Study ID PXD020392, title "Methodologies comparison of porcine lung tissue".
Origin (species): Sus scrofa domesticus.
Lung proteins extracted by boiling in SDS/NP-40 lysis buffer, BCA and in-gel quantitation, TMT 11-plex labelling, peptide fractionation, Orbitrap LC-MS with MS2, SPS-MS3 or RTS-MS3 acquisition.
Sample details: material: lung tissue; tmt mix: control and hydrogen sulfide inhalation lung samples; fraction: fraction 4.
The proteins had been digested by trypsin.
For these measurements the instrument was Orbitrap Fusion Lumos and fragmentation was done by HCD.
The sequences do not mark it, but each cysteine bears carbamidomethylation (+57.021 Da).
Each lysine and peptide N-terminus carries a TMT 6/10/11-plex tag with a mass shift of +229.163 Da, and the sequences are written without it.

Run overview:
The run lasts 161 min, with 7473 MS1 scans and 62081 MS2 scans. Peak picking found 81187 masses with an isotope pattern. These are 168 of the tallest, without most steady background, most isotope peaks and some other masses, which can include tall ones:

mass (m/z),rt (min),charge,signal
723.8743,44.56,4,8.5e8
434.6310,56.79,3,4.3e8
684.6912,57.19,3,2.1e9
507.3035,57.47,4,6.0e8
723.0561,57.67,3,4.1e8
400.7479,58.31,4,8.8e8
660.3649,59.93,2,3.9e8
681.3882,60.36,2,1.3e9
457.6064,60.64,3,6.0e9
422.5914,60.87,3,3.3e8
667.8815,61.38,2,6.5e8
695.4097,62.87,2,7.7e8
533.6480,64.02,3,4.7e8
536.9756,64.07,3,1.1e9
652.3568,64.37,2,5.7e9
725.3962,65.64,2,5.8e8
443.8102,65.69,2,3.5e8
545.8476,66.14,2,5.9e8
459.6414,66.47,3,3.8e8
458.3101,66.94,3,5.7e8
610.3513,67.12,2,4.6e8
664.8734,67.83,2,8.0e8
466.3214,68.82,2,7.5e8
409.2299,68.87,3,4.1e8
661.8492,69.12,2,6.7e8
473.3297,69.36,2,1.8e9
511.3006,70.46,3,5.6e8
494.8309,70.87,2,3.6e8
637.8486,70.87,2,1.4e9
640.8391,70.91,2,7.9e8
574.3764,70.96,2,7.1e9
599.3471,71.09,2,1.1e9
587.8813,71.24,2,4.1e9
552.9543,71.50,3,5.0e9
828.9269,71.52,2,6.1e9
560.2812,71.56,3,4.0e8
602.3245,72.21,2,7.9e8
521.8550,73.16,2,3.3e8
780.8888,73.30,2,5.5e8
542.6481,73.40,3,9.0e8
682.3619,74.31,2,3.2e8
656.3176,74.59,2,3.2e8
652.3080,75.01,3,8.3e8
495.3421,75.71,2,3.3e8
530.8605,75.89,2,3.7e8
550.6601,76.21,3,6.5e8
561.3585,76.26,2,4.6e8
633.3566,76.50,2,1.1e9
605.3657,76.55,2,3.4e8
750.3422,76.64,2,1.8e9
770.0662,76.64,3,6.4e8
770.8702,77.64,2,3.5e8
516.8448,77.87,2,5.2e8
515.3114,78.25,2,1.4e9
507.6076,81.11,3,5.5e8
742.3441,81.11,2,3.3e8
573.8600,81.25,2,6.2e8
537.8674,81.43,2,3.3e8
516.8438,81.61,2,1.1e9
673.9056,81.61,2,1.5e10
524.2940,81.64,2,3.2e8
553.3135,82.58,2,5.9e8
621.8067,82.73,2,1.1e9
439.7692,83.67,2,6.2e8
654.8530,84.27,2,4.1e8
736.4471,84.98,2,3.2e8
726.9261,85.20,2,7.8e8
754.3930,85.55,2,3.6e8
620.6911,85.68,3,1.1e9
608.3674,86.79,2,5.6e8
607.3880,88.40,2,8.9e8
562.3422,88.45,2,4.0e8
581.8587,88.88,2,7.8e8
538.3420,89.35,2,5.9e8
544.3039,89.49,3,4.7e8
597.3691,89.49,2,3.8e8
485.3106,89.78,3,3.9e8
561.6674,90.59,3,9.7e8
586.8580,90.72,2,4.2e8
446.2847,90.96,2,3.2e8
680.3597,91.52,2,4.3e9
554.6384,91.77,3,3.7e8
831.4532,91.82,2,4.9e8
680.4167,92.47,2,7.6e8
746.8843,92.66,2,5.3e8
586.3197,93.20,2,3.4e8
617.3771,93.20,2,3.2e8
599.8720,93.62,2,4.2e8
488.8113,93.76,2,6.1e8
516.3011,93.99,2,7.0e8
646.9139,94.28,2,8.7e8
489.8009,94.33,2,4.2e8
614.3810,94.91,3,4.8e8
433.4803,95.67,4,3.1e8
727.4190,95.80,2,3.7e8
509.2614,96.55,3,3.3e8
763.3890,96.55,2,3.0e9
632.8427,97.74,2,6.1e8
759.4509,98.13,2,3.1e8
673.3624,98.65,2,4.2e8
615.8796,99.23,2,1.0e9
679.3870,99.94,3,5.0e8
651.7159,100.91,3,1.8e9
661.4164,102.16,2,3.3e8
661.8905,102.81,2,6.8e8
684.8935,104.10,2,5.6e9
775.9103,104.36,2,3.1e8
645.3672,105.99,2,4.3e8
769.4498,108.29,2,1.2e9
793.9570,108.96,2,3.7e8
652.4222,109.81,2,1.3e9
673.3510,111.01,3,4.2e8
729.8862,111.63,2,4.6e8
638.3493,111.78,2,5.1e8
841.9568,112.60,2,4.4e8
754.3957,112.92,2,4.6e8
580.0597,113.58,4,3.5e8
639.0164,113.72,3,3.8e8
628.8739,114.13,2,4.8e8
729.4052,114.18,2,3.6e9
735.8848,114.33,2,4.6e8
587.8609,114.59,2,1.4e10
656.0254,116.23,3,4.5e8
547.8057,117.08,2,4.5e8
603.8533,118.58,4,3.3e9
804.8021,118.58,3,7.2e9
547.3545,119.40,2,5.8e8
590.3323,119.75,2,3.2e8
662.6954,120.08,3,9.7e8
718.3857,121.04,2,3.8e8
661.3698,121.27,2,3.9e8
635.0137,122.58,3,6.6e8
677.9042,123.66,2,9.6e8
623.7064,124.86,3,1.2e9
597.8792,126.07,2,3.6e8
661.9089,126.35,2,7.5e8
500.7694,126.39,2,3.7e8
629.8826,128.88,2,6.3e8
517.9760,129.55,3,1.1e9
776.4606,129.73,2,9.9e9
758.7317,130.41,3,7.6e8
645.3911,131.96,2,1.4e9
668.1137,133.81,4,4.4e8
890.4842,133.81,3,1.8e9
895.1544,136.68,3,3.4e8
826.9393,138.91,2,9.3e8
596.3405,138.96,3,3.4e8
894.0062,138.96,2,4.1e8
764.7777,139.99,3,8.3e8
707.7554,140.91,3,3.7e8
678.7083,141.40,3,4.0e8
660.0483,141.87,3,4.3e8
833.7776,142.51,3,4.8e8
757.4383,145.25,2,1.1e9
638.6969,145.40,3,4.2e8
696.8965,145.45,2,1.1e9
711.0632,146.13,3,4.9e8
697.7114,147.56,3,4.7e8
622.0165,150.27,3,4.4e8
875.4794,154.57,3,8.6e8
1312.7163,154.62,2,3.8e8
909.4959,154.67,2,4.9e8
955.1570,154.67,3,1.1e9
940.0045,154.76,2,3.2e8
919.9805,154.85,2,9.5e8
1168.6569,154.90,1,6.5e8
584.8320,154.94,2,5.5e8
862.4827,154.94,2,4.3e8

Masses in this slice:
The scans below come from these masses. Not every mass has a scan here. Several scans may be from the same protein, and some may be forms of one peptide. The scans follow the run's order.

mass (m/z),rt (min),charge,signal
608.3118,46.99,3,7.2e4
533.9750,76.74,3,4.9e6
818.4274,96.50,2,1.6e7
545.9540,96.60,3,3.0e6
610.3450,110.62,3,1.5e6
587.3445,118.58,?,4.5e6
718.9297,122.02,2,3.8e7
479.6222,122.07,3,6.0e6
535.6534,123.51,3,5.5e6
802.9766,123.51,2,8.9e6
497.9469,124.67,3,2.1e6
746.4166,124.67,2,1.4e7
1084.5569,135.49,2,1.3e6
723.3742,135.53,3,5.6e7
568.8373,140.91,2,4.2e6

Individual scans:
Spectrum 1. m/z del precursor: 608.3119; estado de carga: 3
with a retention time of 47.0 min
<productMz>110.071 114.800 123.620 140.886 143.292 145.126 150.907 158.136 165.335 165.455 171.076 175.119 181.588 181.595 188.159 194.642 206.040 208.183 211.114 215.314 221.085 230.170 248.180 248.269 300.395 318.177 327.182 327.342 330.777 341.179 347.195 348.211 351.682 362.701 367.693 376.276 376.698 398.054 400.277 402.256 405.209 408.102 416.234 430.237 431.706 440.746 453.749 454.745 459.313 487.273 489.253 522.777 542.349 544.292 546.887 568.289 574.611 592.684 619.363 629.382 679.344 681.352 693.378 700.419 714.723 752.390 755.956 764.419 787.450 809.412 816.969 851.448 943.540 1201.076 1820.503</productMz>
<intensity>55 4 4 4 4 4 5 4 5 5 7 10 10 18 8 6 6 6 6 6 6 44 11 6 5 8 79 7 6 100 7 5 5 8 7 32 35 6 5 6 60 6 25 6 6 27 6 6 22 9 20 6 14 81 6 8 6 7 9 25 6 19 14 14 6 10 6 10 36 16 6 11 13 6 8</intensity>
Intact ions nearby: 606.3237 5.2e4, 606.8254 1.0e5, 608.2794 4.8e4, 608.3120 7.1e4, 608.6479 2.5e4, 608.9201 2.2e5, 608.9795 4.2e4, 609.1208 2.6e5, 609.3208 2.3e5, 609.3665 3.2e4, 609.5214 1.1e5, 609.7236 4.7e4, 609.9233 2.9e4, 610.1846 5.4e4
Ions assigned:
- 376.276: y1 +K
- 416.234: b2 +AD
- 487.273: b3 +A
- 544.292: b4 +G
- 681.352: b5 +H
- 341.179: b5++
- 752.390: b6 +A
- 376.698: b6++
- 809.412: b7 +G
- 405.209: b7++
- 454.745: b8++ +V
- 459.313: y2-CH4SO
- 693.378: y4-CH4SO
- 764.419: y5-CH4SO
- 851.448: y6-CH4SO
- 367.693: b6-H2O++
- 489.253: b9-H2O++
- 568.289: b11-H2O++
- 110.071: H immonium
- 230.170: whole tag
Putative peptide: ADAGHAGVSASM[Oxidation]M[Oxidation]K
Confidence: 99%
From: Spindlin 1 (A0A8D0X8Y2)

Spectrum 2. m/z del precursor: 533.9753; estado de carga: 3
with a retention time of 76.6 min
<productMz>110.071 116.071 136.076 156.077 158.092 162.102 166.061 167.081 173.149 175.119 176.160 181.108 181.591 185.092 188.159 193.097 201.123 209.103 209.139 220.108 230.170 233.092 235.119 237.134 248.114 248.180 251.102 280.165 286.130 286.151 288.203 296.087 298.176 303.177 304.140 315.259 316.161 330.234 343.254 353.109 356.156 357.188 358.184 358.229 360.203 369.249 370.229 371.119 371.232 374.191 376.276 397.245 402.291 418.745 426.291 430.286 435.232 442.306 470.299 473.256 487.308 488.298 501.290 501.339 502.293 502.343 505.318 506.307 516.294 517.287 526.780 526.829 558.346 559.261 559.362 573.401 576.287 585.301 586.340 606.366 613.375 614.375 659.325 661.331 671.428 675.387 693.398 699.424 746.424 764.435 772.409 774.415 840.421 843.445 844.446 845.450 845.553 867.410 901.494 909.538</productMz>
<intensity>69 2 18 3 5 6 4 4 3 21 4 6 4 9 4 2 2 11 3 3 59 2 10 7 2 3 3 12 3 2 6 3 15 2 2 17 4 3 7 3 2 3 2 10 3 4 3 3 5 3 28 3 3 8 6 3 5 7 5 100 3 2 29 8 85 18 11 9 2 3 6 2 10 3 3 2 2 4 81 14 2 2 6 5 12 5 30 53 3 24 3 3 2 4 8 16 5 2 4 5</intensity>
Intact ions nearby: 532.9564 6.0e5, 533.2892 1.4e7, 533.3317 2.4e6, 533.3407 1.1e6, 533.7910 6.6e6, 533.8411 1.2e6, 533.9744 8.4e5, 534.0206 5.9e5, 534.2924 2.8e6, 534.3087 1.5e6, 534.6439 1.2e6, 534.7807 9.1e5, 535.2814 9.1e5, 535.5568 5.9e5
Ions assigned:
- 376.276: y1 +K
- 505.318: y2 +E
- 606.366: y3 +T
- 693.398: y4 +S
- 764.435: y5 +A
- 901.494: y6 +H
- 358.229: b1 +Q
- 473.256: b2 +D
- 586.340: b3 +L
- 699.424: b4 +I
- 418.745: b5++ +H
- 487.308: y2-H2O
- 675.387: y4-H2O
- 746.424: y5-H2O
- 330.234: a1
- 558.346: a3
- 671.428: a4
- 181.108: HA-CO internal
- 209.103: HA internal
- 110.071: H immonium
- 230.170: whole tag
Putative peptide: QDLIHASTEK
Confidence: 99%
From: Leucine rich repeat containing 16A (LRRC16A, A0A0B8S056)

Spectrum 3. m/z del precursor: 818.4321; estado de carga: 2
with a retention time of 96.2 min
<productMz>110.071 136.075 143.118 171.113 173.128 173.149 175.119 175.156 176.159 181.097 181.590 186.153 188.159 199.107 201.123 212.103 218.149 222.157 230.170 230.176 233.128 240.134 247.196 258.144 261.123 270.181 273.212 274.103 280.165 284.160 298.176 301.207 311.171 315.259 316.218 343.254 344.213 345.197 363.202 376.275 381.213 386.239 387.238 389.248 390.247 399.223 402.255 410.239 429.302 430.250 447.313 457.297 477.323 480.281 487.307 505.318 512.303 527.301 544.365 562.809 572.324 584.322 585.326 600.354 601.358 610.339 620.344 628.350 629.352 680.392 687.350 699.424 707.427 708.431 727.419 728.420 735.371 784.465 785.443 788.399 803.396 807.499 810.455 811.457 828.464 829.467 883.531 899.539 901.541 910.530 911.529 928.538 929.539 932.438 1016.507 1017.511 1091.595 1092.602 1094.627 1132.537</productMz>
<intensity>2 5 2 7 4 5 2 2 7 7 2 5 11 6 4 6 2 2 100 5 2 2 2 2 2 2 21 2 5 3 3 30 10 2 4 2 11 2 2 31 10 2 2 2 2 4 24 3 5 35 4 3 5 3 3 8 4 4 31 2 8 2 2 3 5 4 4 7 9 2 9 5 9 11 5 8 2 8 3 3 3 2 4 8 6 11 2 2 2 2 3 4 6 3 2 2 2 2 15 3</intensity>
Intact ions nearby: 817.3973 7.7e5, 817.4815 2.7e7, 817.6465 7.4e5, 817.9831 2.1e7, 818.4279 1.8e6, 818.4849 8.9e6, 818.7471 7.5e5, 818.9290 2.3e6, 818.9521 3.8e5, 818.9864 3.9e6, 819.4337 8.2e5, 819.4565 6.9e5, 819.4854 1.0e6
Ions assigned:
- 376.275: y1 +K
- 505.318: y2 +E
- 620.344: y3 +D
- 735.371: y4 +D
- 344.213: b1 +N
- 457.297: b2 +L
- 572.324: b3 +D
- 687.350: b4 +D
- 788.399: b5 +T
- 1016.507: b7 +ID
- 487.307: y2-H2O
- 316.218: a1
- 429.302: a2
- 230.170: whole tag
Putative peptide: NLDDTIDDEK
Confidence: 90%
From: Polyadenylate-binding protein (PABPC4, A0A8D1HZI4)
Further peaks fit a co-eluting peptide: AEPTVTVYPAK (2+, m/z 817.48): b2 430.250, y2 447.313, b3 527.301, y3 544.365, b4 628.350, y4 707.427, b5 727.419, b6 828.464

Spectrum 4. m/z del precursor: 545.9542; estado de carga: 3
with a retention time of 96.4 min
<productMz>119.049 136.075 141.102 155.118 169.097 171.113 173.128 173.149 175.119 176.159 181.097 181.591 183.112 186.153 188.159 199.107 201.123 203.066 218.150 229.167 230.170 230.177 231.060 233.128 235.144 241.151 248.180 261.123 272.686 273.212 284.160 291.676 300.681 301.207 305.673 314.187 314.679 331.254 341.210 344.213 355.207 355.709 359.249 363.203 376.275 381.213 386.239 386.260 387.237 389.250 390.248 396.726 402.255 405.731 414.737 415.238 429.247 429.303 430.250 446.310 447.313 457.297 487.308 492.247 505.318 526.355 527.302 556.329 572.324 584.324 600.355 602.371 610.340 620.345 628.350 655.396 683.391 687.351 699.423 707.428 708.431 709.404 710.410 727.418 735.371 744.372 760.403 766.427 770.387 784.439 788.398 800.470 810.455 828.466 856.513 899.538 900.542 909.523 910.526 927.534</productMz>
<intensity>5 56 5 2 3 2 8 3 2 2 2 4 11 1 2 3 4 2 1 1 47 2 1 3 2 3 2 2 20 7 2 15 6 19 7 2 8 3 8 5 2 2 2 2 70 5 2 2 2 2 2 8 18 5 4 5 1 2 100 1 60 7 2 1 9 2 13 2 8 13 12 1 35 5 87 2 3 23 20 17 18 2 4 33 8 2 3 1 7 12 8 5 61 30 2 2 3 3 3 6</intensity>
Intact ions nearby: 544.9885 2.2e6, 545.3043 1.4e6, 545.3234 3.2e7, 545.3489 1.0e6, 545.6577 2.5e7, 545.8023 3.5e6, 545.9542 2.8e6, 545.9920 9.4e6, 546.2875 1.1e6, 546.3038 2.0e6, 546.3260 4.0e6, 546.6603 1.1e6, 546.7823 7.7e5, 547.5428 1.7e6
The same neutral mass as scan 3, in a different charge state and at about the same time. Recurring here: scan 3's b2, b3, b4, b5, y1, y2, y3 and y4.
Ions assigned:
- 376.275: y1 +K
- 505.318: y2 +E
- 620.345: y3 +D
- 735.371: y4 +D
- 344.213: b1 +N
- 457.297: b2 +L
- 572.324: b3 +D
- 687.351: b4 +D
- 788.398: b5 +T
- 359.249: y1-NH3
- 487.308: y2-H2O
- 770.387: b5-H2O
- 429.303: a2
- 760.403: a5
- 230.170: whole tag
Putative peptide: NLDDTIDDEK
Confidence: 90%
From: Polyadenylate-binding protein (PABPC4, A0A8D1HZI4)
Further peaks fit a co-eluting peptide: AEPTVTVYPAK (3+, m/z 545.32): b2 430.250, y2 447.313, b3 527.302, b4 628.350, y4 707.428, b5 727.418, b6 828.466, b7 927.534

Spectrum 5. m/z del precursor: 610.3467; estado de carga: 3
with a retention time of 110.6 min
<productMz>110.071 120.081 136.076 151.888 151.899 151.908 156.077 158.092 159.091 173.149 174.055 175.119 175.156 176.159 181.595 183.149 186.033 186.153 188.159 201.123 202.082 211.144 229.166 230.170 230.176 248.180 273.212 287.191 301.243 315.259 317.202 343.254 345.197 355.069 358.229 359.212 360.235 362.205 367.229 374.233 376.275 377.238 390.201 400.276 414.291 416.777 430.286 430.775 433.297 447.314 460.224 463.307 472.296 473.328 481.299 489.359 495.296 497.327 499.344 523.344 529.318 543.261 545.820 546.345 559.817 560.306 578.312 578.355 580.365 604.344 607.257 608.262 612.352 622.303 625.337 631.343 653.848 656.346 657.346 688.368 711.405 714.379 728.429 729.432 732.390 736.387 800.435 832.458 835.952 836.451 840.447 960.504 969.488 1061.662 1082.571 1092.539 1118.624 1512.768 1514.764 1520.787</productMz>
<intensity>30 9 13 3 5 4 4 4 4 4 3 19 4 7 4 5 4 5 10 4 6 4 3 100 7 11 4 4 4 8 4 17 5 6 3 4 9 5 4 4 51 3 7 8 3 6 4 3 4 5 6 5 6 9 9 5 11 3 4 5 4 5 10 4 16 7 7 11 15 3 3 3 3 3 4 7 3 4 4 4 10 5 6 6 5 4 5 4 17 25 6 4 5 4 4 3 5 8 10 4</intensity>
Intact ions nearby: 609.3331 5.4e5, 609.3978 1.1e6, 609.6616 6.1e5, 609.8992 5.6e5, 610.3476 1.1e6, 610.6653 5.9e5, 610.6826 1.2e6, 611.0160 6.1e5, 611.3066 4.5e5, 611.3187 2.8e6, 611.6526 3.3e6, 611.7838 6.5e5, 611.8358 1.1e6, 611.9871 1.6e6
Ions assigned:
- 376.275: y1 +K
- 523.344: y2 +F
- 580.365: y3 +G
- 711.405: y4 +M
- 840.447: y5 +E
- 969.488: y6 +E
- 1082.571: y7 +L
- 390.201: b1 +C
- 374.233: b2++ +K
- 430.775: b3++ +L
- 495.296: b4++ +E
- 1118.624: b5 +E
- 559.817: b5++
- 625.337: b6++ +M
- 653.848: b7++ +G
- 362.205: a1
- 604.344: prec-H2O+++
- 729.432: KLEE internal
- 120.081: F immonium
- 230.170: whole tag
Putative peptide: CKLEEMGFK
Confidence: 99%
From: Septin 11 (SEPTIN11, A0A8D1KWE4)

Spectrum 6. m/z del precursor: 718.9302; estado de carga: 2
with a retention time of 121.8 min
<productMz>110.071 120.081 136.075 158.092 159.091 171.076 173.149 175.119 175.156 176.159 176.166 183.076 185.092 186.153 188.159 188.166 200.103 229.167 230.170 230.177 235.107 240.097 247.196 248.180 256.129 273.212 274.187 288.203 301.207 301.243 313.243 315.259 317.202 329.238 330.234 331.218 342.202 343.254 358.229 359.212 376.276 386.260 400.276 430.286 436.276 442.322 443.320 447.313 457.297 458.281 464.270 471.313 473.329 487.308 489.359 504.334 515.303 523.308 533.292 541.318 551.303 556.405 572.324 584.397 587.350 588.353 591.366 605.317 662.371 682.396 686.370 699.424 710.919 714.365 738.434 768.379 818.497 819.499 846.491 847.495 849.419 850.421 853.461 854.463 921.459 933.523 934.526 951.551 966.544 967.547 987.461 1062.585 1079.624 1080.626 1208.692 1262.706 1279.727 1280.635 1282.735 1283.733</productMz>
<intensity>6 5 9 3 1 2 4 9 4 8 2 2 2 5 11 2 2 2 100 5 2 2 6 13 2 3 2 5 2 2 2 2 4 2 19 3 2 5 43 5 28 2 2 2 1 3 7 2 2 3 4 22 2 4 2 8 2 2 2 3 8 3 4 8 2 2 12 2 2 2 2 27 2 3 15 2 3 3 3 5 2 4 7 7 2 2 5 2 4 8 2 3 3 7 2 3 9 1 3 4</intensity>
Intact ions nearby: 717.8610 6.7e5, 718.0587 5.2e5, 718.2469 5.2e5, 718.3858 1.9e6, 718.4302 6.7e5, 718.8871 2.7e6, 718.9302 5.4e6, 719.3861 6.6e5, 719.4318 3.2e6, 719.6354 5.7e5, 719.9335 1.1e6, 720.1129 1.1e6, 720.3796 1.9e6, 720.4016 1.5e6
Ions assigned:
- 376.276: y1 +K
- 504.334: y2 +Q
- 591.366: y3 +S
- 738.434: y4 +F
- 853.461: y5 +D
- 966.544: y6 +L
- 1079.624: y7 +L
- 358.229: b1 +Q
- 471.313: b2 +L
- 584.397: b3 +L
- 699.424: b4 +D
- 846.491: b5 +F
- 933.523: b6 +S
- 487.308: y2-NH3
- 682.396: b4-NH3
- 330.234: a1
- 443.320: a2
- 556.405: a3
- 818.497: a5
- 342.202: LLD internal
- 120.081: F immonium
- 230.170: whole tag
- 854.463: y5 13C
Putative peptide: QLLDFSQK
Confidence: 99%
From: Exportin-1 (XPO1, A0A218PI30)

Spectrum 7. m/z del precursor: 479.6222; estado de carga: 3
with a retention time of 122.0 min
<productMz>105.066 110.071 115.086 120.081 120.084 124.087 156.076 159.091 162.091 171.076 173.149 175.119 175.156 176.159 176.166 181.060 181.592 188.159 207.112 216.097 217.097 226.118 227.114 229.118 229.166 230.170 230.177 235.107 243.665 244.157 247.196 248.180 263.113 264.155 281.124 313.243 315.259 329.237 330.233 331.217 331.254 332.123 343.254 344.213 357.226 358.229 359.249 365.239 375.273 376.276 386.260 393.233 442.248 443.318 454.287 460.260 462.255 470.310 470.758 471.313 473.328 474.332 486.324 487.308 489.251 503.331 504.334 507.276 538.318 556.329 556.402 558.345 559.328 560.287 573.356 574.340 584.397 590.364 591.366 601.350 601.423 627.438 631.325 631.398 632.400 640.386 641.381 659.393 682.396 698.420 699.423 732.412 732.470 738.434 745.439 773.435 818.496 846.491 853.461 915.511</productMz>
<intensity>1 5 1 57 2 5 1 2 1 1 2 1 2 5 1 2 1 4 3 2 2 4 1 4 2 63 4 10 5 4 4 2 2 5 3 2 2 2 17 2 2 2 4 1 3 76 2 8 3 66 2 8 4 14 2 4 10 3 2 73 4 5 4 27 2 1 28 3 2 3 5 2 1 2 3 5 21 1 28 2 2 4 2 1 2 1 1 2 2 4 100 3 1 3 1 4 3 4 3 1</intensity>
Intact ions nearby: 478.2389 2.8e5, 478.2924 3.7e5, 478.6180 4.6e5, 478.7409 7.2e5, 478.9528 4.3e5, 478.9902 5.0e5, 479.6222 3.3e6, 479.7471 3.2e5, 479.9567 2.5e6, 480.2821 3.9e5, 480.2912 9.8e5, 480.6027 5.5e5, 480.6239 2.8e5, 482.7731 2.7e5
Same neutral mass as scan 6, in a different charge state and at about the same time. The peaks in common include scan 6's b3, b4, b5, y1, y2, y3, y4 and y5.
Ions assigned:
- 376.276: y1 +K
- 504.334: y2 +Q
- 591.366: y3 +S
- 738.434: y4 +F
- 853.461: y5 +D
- 358.229: b1 +Q
- 471.313: b2 +L
- 584.397: b3 +L
- 699.423: b4 +D
- 846.491: b5 +F
- 359.249: y1-NH3
- 486.324: y2-H2O
- 487.308: y2-NH3
- 244.157: y2-NH3++
- 573.356: y3-H2O
- 574.340: y3-NH3
- 454.287: b2-NH3
- 682.396: b4-NH3
- 915.511: b6-H2O
- 330.233: a1
- 443.318: a2
- 556.402: a3
- 818.496: a5
- 207.112: FS-CO internal
- 216.097: SQ internal
- 217.097: FS-H2O internal
- 229.118: LD internal
- 235.107: FS internal
- 120.081: F immonium
- 230.170: whole tag
Putative peptide: QLLDFSQK
Confidence: 99%
From: Exportin-1 (XPO1, A0A218PI30)

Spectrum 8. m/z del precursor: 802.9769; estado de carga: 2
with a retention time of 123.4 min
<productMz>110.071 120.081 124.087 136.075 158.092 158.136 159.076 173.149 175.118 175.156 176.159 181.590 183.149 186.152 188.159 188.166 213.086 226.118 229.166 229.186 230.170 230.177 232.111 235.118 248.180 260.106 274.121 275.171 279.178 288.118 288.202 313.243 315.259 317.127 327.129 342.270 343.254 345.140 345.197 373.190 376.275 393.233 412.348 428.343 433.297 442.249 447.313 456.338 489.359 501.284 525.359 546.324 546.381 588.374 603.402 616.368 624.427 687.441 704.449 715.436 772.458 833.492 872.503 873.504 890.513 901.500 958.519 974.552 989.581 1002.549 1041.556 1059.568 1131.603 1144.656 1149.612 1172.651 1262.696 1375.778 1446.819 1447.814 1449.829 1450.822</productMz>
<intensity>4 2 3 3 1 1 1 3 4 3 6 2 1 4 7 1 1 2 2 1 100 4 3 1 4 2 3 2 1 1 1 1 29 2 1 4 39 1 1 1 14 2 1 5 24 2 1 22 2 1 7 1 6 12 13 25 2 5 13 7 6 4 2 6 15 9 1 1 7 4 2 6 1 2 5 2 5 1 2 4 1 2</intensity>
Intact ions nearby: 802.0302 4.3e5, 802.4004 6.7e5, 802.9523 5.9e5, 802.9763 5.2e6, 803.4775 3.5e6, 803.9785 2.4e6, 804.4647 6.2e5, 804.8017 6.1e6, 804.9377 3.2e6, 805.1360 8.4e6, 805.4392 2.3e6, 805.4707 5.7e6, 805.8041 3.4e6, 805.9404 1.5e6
Ions assigned:
- 376.275: y1 +K
- 433.297: y2 +G
- 546.381: y3 +I
- 603.402: y4 +G
- 704.449: y5 +T
- 833.492: y6 +E
- 890.513: y7 +G
- 989.581: y8 +V
- 1149.612: y9 +C
- 1262.696: y10 +L
- 343.254: b1 +I
- 456.338: b2 +L
- 616.368: b3 +C
- 715.436: b4 +V
- 772.458: b5 +G
- 901.500: b6 +E
- 1002.549: b7 +T
- 1059.568: b8 +G
- 1172.651: b9 +I
- 872.503: y7-H2O
- 1131.603: y9-H2O
- 1041.556: b8-H2O
- 315.259: a1
- 428.343: a2
- 588.374: a3
- 687.441: a4
- 873.504: a6
- 974.552: a7
- 1144.656: a9
- 159.076: TG internal
- 232.111: CV-CO internal
- 260.106: CV internal
- 274.121: LC internal
- 288.118: GET internal
- 317.127: CVG internal
- 345.140: GETG internal
- 373.190: LCV internal
- 230.170: whole tag
Putative peptide: ILCVGETGIGK
Confidence: 85%
Other candidates: ILCVGETGLGK - 10%
Leucine and isoleucine cannot be told apart here.
From: Septin 11 (SEPTIN11, A0A8D1KWE4)

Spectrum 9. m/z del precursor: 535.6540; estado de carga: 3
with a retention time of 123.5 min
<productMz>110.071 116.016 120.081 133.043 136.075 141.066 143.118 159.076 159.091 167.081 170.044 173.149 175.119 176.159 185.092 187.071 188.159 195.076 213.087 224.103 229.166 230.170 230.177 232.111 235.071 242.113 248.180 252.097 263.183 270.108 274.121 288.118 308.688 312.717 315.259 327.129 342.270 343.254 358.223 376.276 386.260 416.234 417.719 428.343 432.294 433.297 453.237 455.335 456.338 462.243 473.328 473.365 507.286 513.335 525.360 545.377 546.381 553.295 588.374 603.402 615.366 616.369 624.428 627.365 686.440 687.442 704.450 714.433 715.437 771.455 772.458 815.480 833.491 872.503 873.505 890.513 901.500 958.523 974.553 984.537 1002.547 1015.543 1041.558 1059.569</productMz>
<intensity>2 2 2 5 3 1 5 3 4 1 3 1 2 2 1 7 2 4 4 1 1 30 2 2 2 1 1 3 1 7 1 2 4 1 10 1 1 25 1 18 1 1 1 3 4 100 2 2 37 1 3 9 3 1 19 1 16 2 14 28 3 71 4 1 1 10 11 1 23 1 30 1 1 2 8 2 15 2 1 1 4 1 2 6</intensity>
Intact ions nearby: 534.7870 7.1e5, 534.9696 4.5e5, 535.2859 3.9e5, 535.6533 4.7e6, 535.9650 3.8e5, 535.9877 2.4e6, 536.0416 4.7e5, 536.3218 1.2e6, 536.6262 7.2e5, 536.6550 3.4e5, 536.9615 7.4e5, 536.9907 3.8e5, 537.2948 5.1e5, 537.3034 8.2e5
The same neutral mass as scan 8, at another charge and at about the same time. The peaks in common include that scan's b8, y1, y2, y3, y4, y5, y6 and y7.
Ions assigned:
- 376.276: y1 +K
- 433.297: y2 +G
- 546.381: y3 +I
- 603.402: y4 +G
- 704.450: y5 +T
- 833.491: y6 +E
- 890.513: y7 +G
- 343.254: b1 +I
- 456.338: b2 +L
- 616.369: b3 +C
- 715.437: b4 +V
- 772.458: b5 +G
- 901.500: b6 +E
- 1002.547: b7 +T
- 1059.569: b8 +G
- 686.440: y5-H2O
- 815.480: y6-H2O
- 872.503: y7-H2O
- 984.537: b7-H2O
- 1041.558: b8-H2O
- 315.259: a1
- 428.343: a2
- 588.374: a3
- 687.442: a4
- 873.505: a6
- 974.553: a7
- 141.066: TG-H2O internal
- 159.076: TG internal
- 187.071: GE internal
- 270.108: GET-H2O internal
- 274.121: LC internal
- 288.118: GET internal
- 133.043: C(cam) immonium
- 230.170: whole tag
Putative peptide: ILCVGETGIGK
Confidence: 85%
Other candidates: ILCVGETGLGK - 10%
Leucine and isoleucine cannot be told apart here.
From: Septin 11 (SEPTIN11, A0A8D1KWE4)

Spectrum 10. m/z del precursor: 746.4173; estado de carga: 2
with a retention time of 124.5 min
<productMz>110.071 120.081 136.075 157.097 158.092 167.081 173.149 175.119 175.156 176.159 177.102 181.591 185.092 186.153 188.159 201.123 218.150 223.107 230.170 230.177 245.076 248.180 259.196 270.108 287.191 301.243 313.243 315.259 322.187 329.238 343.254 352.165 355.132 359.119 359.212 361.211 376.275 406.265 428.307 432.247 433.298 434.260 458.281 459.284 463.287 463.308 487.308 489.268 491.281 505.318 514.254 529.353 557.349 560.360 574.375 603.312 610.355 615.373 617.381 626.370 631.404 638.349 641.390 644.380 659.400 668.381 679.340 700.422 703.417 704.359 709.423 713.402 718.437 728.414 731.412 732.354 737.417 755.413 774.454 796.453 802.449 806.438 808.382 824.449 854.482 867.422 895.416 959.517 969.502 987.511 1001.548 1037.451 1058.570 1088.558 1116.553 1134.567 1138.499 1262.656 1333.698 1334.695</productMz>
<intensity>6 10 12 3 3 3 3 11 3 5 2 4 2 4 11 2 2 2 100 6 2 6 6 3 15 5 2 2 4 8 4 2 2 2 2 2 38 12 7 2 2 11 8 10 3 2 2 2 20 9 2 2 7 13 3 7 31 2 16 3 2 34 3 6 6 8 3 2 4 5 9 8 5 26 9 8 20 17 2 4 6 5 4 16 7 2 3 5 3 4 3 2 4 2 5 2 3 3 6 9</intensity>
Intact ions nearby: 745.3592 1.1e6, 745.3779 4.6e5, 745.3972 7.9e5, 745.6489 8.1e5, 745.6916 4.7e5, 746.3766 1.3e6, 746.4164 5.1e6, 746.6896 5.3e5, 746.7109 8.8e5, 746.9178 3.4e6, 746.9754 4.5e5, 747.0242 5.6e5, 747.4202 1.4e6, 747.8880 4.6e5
Ions assigned:
- 376.275: y1 +K
- 505.318: y2 +E
- 668.381: y3 +Y
- 755.413: y4 +S
- 854.482: y5 +V
- 1001.548: y6 +F
- 1058.570: y7 +G
- 287.191: b1 +G
- 434.260: b2 +F
- 491.281: b3 +G
- 638.349: b4 +F
- 737.417: b5 +V
- 824.449: b6 +S
- 987.511: b7 +Y
- 1116.553: b8 +E
- 487.308: y2-H2O
- 806.438: b6-H2O
- 969.502: b7-H2O
- 259.196: a1
- 406.265: a2
- 463.287: a3
- 610.355: a4
- 709.423: a5
- 796.453: a6
- 959.517: a7
- 1088.558: a8
- 352.165: FGF internal
- 120.081: F immonium
- 136.075: Y immonium
- 230.170: whole tag
Putative peptide: GFGFVSYEK
Confidence: 99%
From: Polyadenylate-binding protein (PABPC4, A0A8D1HZI4)
Further peaks fit a co-eluting peptide: VVESSAPSLTNDEVEEFR (3+, m/z 746.38): y1 175.119, y2 322.187, b2 428.307, b3 557.349, b4 644.380, y5 679.340, b5 731.412, b6 802.449, y6 808.382, y8 1037.451, y9 1138.499

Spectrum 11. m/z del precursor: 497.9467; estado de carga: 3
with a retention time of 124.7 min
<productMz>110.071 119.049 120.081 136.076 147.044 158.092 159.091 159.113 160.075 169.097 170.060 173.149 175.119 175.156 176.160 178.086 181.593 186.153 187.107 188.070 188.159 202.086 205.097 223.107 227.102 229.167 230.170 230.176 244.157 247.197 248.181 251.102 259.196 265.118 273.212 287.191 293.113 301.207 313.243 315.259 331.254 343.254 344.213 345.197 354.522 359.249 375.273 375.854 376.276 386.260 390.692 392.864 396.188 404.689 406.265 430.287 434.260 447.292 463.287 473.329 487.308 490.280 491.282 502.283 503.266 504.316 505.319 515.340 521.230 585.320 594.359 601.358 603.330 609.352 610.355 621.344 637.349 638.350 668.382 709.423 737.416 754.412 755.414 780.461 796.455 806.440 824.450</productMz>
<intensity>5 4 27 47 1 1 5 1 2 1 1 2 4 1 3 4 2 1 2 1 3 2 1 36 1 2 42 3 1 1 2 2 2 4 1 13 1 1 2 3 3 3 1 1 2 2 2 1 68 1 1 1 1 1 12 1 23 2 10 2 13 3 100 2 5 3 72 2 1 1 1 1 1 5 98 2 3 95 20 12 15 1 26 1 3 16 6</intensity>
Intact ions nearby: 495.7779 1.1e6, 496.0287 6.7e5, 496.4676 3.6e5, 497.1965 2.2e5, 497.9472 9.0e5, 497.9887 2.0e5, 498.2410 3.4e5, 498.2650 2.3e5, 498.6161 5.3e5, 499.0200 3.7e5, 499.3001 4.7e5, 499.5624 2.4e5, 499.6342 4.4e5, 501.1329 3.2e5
The same neutral mass as scan 10, at another charge and at about the same time. The peaks in common include scan 10's b3, b4, b5, b6, y1, y2, y3 and y4.
Ions assigned:
- 376.276: y1 +K
- 505.319: y2 +E
- 668.382: y3 +Y
- 755.414: y4 +S
- 603.330: y8++
- 287.191: b1 +G
- 434.260: b2 +F
- 491.282: b3 +G
- 638.350: b4 +F
- 737.416: b5 +V
- 824.450: b6 +S
- 359.249: y1-NH3
- 487.308: y2-H2O
- 244.157: y2-H2O++
- 806.440: b6-H2O
- 259.196: a1
- 406.265: a2
- 463.287: a3
- 610.355: a4
- 709.423: a5
- 796.455: a6
- 159.113: VS-CO internal
- 169.097: VS-H2O internal
- 187.107: VS internal
- 205.097: FG internal
- 223.107: SY-CO internal
- 251.102: SY internal
- 265.118: YE-CO internal
- 293.113: YE internal
- 120.081: F immonium
- 136.076: Y immonium
- 230.170: whole tag
Putative peptide: GFGFVSYEK
Confidence: 99%
From: Polyadenylate-binding protein (PABPC4, A0A8D1HZI4)

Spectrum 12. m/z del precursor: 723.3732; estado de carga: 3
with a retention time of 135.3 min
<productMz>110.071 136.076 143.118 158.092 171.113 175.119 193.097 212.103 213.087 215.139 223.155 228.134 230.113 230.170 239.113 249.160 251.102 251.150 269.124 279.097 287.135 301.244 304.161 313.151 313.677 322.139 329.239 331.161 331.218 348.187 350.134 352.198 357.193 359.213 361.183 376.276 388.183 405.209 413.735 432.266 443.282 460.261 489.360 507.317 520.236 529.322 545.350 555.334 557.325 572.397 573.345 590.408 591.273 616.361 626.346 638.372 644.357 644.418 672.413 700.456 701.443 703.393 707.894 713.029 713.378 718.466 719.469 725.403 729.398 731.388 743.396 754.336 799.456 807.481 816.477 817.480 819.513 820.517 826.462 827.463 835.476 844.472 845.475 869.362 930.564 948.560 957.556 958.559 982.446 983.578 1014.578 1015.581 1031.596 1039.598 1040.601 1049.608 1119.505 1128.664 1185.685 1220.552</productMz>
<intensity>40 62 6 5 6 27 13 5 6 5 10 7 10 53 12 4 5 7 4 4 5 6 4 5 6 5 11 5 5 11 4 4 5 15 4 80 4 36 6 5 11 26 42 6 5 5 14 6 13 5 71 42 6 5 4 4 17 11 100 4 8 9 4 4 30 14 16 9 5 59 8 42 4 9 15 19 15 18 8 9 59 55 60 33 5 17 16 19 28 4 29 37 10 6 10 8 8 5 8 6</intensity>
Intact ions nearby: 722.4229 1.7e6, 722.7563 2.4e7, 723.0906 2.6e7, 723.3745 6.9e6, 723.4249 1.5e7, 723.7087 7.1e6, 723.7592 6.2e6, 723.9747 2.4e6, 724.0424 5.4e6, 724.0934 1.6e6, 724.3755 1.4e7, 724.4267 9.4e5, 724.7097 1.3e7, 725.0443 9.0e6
Ions assigned:
- 175.119: y1 +R
- 304.161: y2 +E
- 405.209: y3 +T
- 520.236: y4 +D
- 591.273: y5 +A
- 754.336: y6 +Y
- 869.362: y7 +D
- 982.446: y8 +L
- 1119.505: y9 +H
- 1220.552: y10 +T
- 359.213: b1 +E
- 460.261: b2 +T
- 573.345: b3 +L
- 672.413: b4 +V
- 835.476: b5 +Y
- 948.560: b6 +L
- 1049.608: b7 +T
- 707.894: b10++ +HLD
- 158.092: y1-NH3
- 287.135: y2-NH3
- 388.183: y3-NH3
- 555.334: b3-H2O
- 1031.596: b7-H2O
- 331.218: a1
- 432.266: a2
- 545.350: a3
- 644.418: a4
- 807.481: a5
- 215.139: TL internal
- 223.155: HL-CO internal
- 239.113: TH internal
- 251.102: DY-CO internal
- 251.150: HL internal
- 279.097: DY internal
- 350.134: DYA internal
- 352.198: LTH internal
- 110.071: H immonium
- 136.076: Y immonium
- 230.170: whole tag
Putative peptide: ETLVYLTHLDYADTER
Confidence: 99%
From: Exportin-1 (XPO1, A0A218PI30)

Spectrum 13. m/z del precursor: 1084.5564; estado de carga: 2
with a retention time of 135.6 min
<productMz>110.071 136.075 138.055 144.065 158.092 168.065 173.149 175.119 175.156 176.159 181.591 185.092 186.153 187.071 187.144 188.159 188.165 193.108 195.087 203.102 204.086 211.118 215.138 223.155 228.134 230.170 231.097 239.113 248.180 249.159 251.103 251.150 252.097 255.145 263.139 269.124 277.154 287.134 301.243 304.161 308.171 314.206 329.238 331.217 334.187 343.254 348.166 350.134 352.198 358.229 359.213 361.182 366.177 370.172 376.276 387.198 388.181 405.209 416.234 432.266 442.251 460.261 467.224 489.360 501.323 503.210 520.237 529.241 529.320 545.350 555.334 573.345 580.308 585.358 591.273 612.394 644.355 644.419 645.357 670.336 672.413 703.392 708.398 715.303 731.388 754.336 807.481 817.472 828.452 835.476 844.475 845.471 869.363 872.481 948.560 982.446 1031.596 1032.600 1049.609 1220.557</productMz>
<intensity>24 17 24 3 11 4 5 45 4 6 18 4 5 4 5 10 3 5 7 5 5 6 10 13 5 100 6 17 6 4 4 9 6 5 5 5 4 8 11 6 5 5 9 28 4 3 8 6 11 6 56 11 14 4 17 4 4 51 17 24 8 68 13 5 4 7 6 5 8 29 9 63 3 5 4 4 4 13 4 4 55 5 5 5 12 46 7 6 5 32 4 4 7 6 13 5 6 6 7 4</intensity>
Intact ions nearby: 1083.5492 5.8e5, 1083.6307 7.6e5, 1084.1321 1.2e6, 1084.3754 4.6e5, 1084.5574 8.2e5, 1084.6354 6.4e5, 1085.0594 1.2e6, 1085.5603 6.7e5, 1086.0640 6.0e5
Same neutral mass as scan 12, in a different charge state and at about the same time. Shared peaks include that scan's y2, y3, y4, y5, y6, y7, y8 and y10.
Ions assigned:
- 175.119: y1 +R
- 304.161: y2 +E
- 405.209: y3 +T
- 520.237: y4 +D
- 591.273: y5 +A
- 754.336: y6 +Y
- 869.363: y7 +D
- 982.446: y8 +L
- 1220.557: y10 +TH
- 359.213: b1 +E
- 460.261: b2 +T
- 573.345: b3 +L
- 672.413: b4 +V
- 835.476: b5 +Y
- 948.560: b6 +L
- 1049.609: b7 +T
- 158.092: y1-NH3
- 287.134: y2-NH3
- 387.198: y3-H2O
- 388.181: y3-NH3
- 503.210: y4-NH3
- 442.251: b2-H2O
- 555.334: b3-H2O
- 817.472: b5-H2O
- 1031.596: b7-H2O
- 331.217: a1
- 432.266: a2
- 545.350: a3
- 644.419: a4
- 807.481: a5
- 187.071: AD internal
- 187.144: TL-CO internal
- 203.102: TE-CO internal
- 211.118: TH-CO internal
- 215.138: TL internal
- 223.155: HL-CO internal
- 231.097: TE internal
- 239.113: TH internal
- 249.159: YL-CO internal
- 251.150: HL internal
- 263.139: VY internal
- 277.154: YL internal
- 314.206: TLV internal
- 334.187: LTH-H2O internal
- 350.134: DYA internal
- 352.198: LTH internal
- 366.177: HLD internal
- 467.224: THLD internal
- 529.241: HLDY internal
- 110.071: H immonium
- 136.075: Y immonium
- 230.170: whole tag
- 1032.600: b7-H2O 13C
Putative peptide: ETLVYLTHLDYADTER
Confidence: 99%
From: Exportin-1 (XPO1, A0A218PI30)

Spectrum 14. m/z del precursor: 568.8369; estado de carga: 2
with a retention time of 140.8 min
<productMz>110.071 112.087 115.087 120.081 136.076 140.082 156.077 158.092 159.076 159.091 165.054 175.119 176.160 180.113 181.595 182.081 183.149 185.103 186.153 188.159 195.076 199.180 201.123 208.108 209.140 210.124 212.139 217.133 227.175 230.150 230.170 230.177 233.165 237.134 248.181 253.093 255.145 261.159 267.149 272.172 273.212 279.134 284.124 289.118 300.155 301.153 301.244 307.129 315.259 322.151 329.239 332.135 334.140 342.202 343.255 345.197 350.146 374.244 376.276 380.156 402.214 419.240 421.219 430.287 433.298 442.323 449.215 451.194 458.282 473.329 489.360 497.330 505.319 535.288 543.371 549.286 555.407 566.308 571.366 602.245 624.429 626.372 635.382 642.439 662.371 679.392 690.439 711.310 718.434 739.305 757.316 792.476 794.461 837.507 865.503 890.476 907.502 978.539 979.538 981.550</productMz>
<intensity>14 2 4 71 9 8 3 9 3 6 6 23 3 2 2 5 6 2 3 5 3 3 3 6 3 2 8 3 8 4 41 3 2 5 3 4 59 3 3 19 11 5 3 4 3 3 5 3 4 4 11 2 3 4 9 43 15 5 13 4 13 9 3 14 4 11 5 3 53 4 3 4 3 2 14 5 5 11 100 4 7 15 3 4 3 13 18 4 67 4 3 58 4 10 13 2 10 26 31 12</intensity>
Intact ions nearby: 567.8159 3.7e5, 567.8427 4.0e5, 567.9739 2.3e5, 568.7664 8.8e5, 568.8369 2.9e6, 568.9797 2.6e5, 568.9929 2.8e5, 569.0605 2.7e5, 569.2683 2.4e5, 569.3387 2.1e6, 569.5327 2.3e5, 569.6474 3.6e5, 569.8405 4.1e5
Ions assigned:
- 175.119: y1 +R
- 272.172: y2 +P
- 419.240: y3 +F
- 566.308: y4 +F
- 679.392: y5 +L
- 792.476: y6 +L
- 345.197: b1 +D
- 458.282: b2 +L
- 571.366: b3 +L
- 718.434: b4 +F
- 865.503: b5 +F
- 158.092: y1-NH3
- 255.145: y2-NH3
- 402.214: y3-NH3
- 549.286: y4-NH3
- 662.371: y5-NH3
- 430.287: a2
- 543.371: a3
- 690.439: a4
- 837.507: a5
- 199.180: LL-CO internal
- 227.175: LL internal
- 233.165: LF-CO internal
- 261.159: LF internal
- 374.244: LLF internal
- 112.087: R-NH3 immonium
- 120.081: F immonium
- 230.170: whole tag
Putative peptide: DLLFFPR
Confidence: 99%
From: Dedicator of cytokinesis 10 (DOCK10, A0A8D1W9T4)

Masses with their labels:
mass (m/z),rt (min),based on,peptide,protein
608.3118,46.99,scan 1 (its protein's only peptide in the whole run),ADAGHAGVSASM[Oxidation]M[Oxidation]K,Spindlin 1 (A0A8D0X8Y2) (rests on one peptide)
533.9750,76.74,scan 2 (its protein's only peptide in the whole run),QDLIHASTEK,LRRC16A (rests on one peptide)
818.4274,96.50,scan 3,NLDDTIDDEK,PABPC4
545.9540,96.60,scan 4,NLDDTIDDEK,PABPC4
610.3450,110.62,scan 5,CKLEEMGFK,SEPTIN11
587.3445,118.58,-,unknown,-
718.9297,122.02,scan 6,QLLDFSQK,XPO1
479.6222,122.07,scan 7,QLLDFSQK,XPO1
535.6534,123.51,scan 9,ILCVGETGIGK,SEPTIN11
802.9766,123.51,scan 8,ILCVGETGIGK,SEPTIN11
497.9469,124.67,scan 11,GFGFVSYEK,PABPC4
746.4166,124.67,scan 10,GFGFVSYEK,PABPC4
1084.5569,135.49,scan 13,ETLVYLTHLDYADTER,XPO1
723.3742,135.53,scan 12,ETLVYLTHLDYADTER,XPO1
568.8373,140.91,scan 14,DLLFFPR,DOCK10

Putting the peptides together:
- Scans 3, 4, 10 and 11: 2 peptides of Polyadenylate-binding protein (PABPC4, A0A8D1HZI4). These scans cover residues 232-240 and 300-309 of its 686 residues.
- Scans 5, 8 and 9: 2 peptides of Septin 11 (SEPTIN11, A0A8D1KWE4). These scans cover residues 44-54 and 300-308 of its 503 residues.
- Scans 6, 7, 12 and 13: 2 peptides of Exportin-1 (XPO1, A0A218PI30). These scans cover residues 15-22 and 459-474 of its 1071 residues.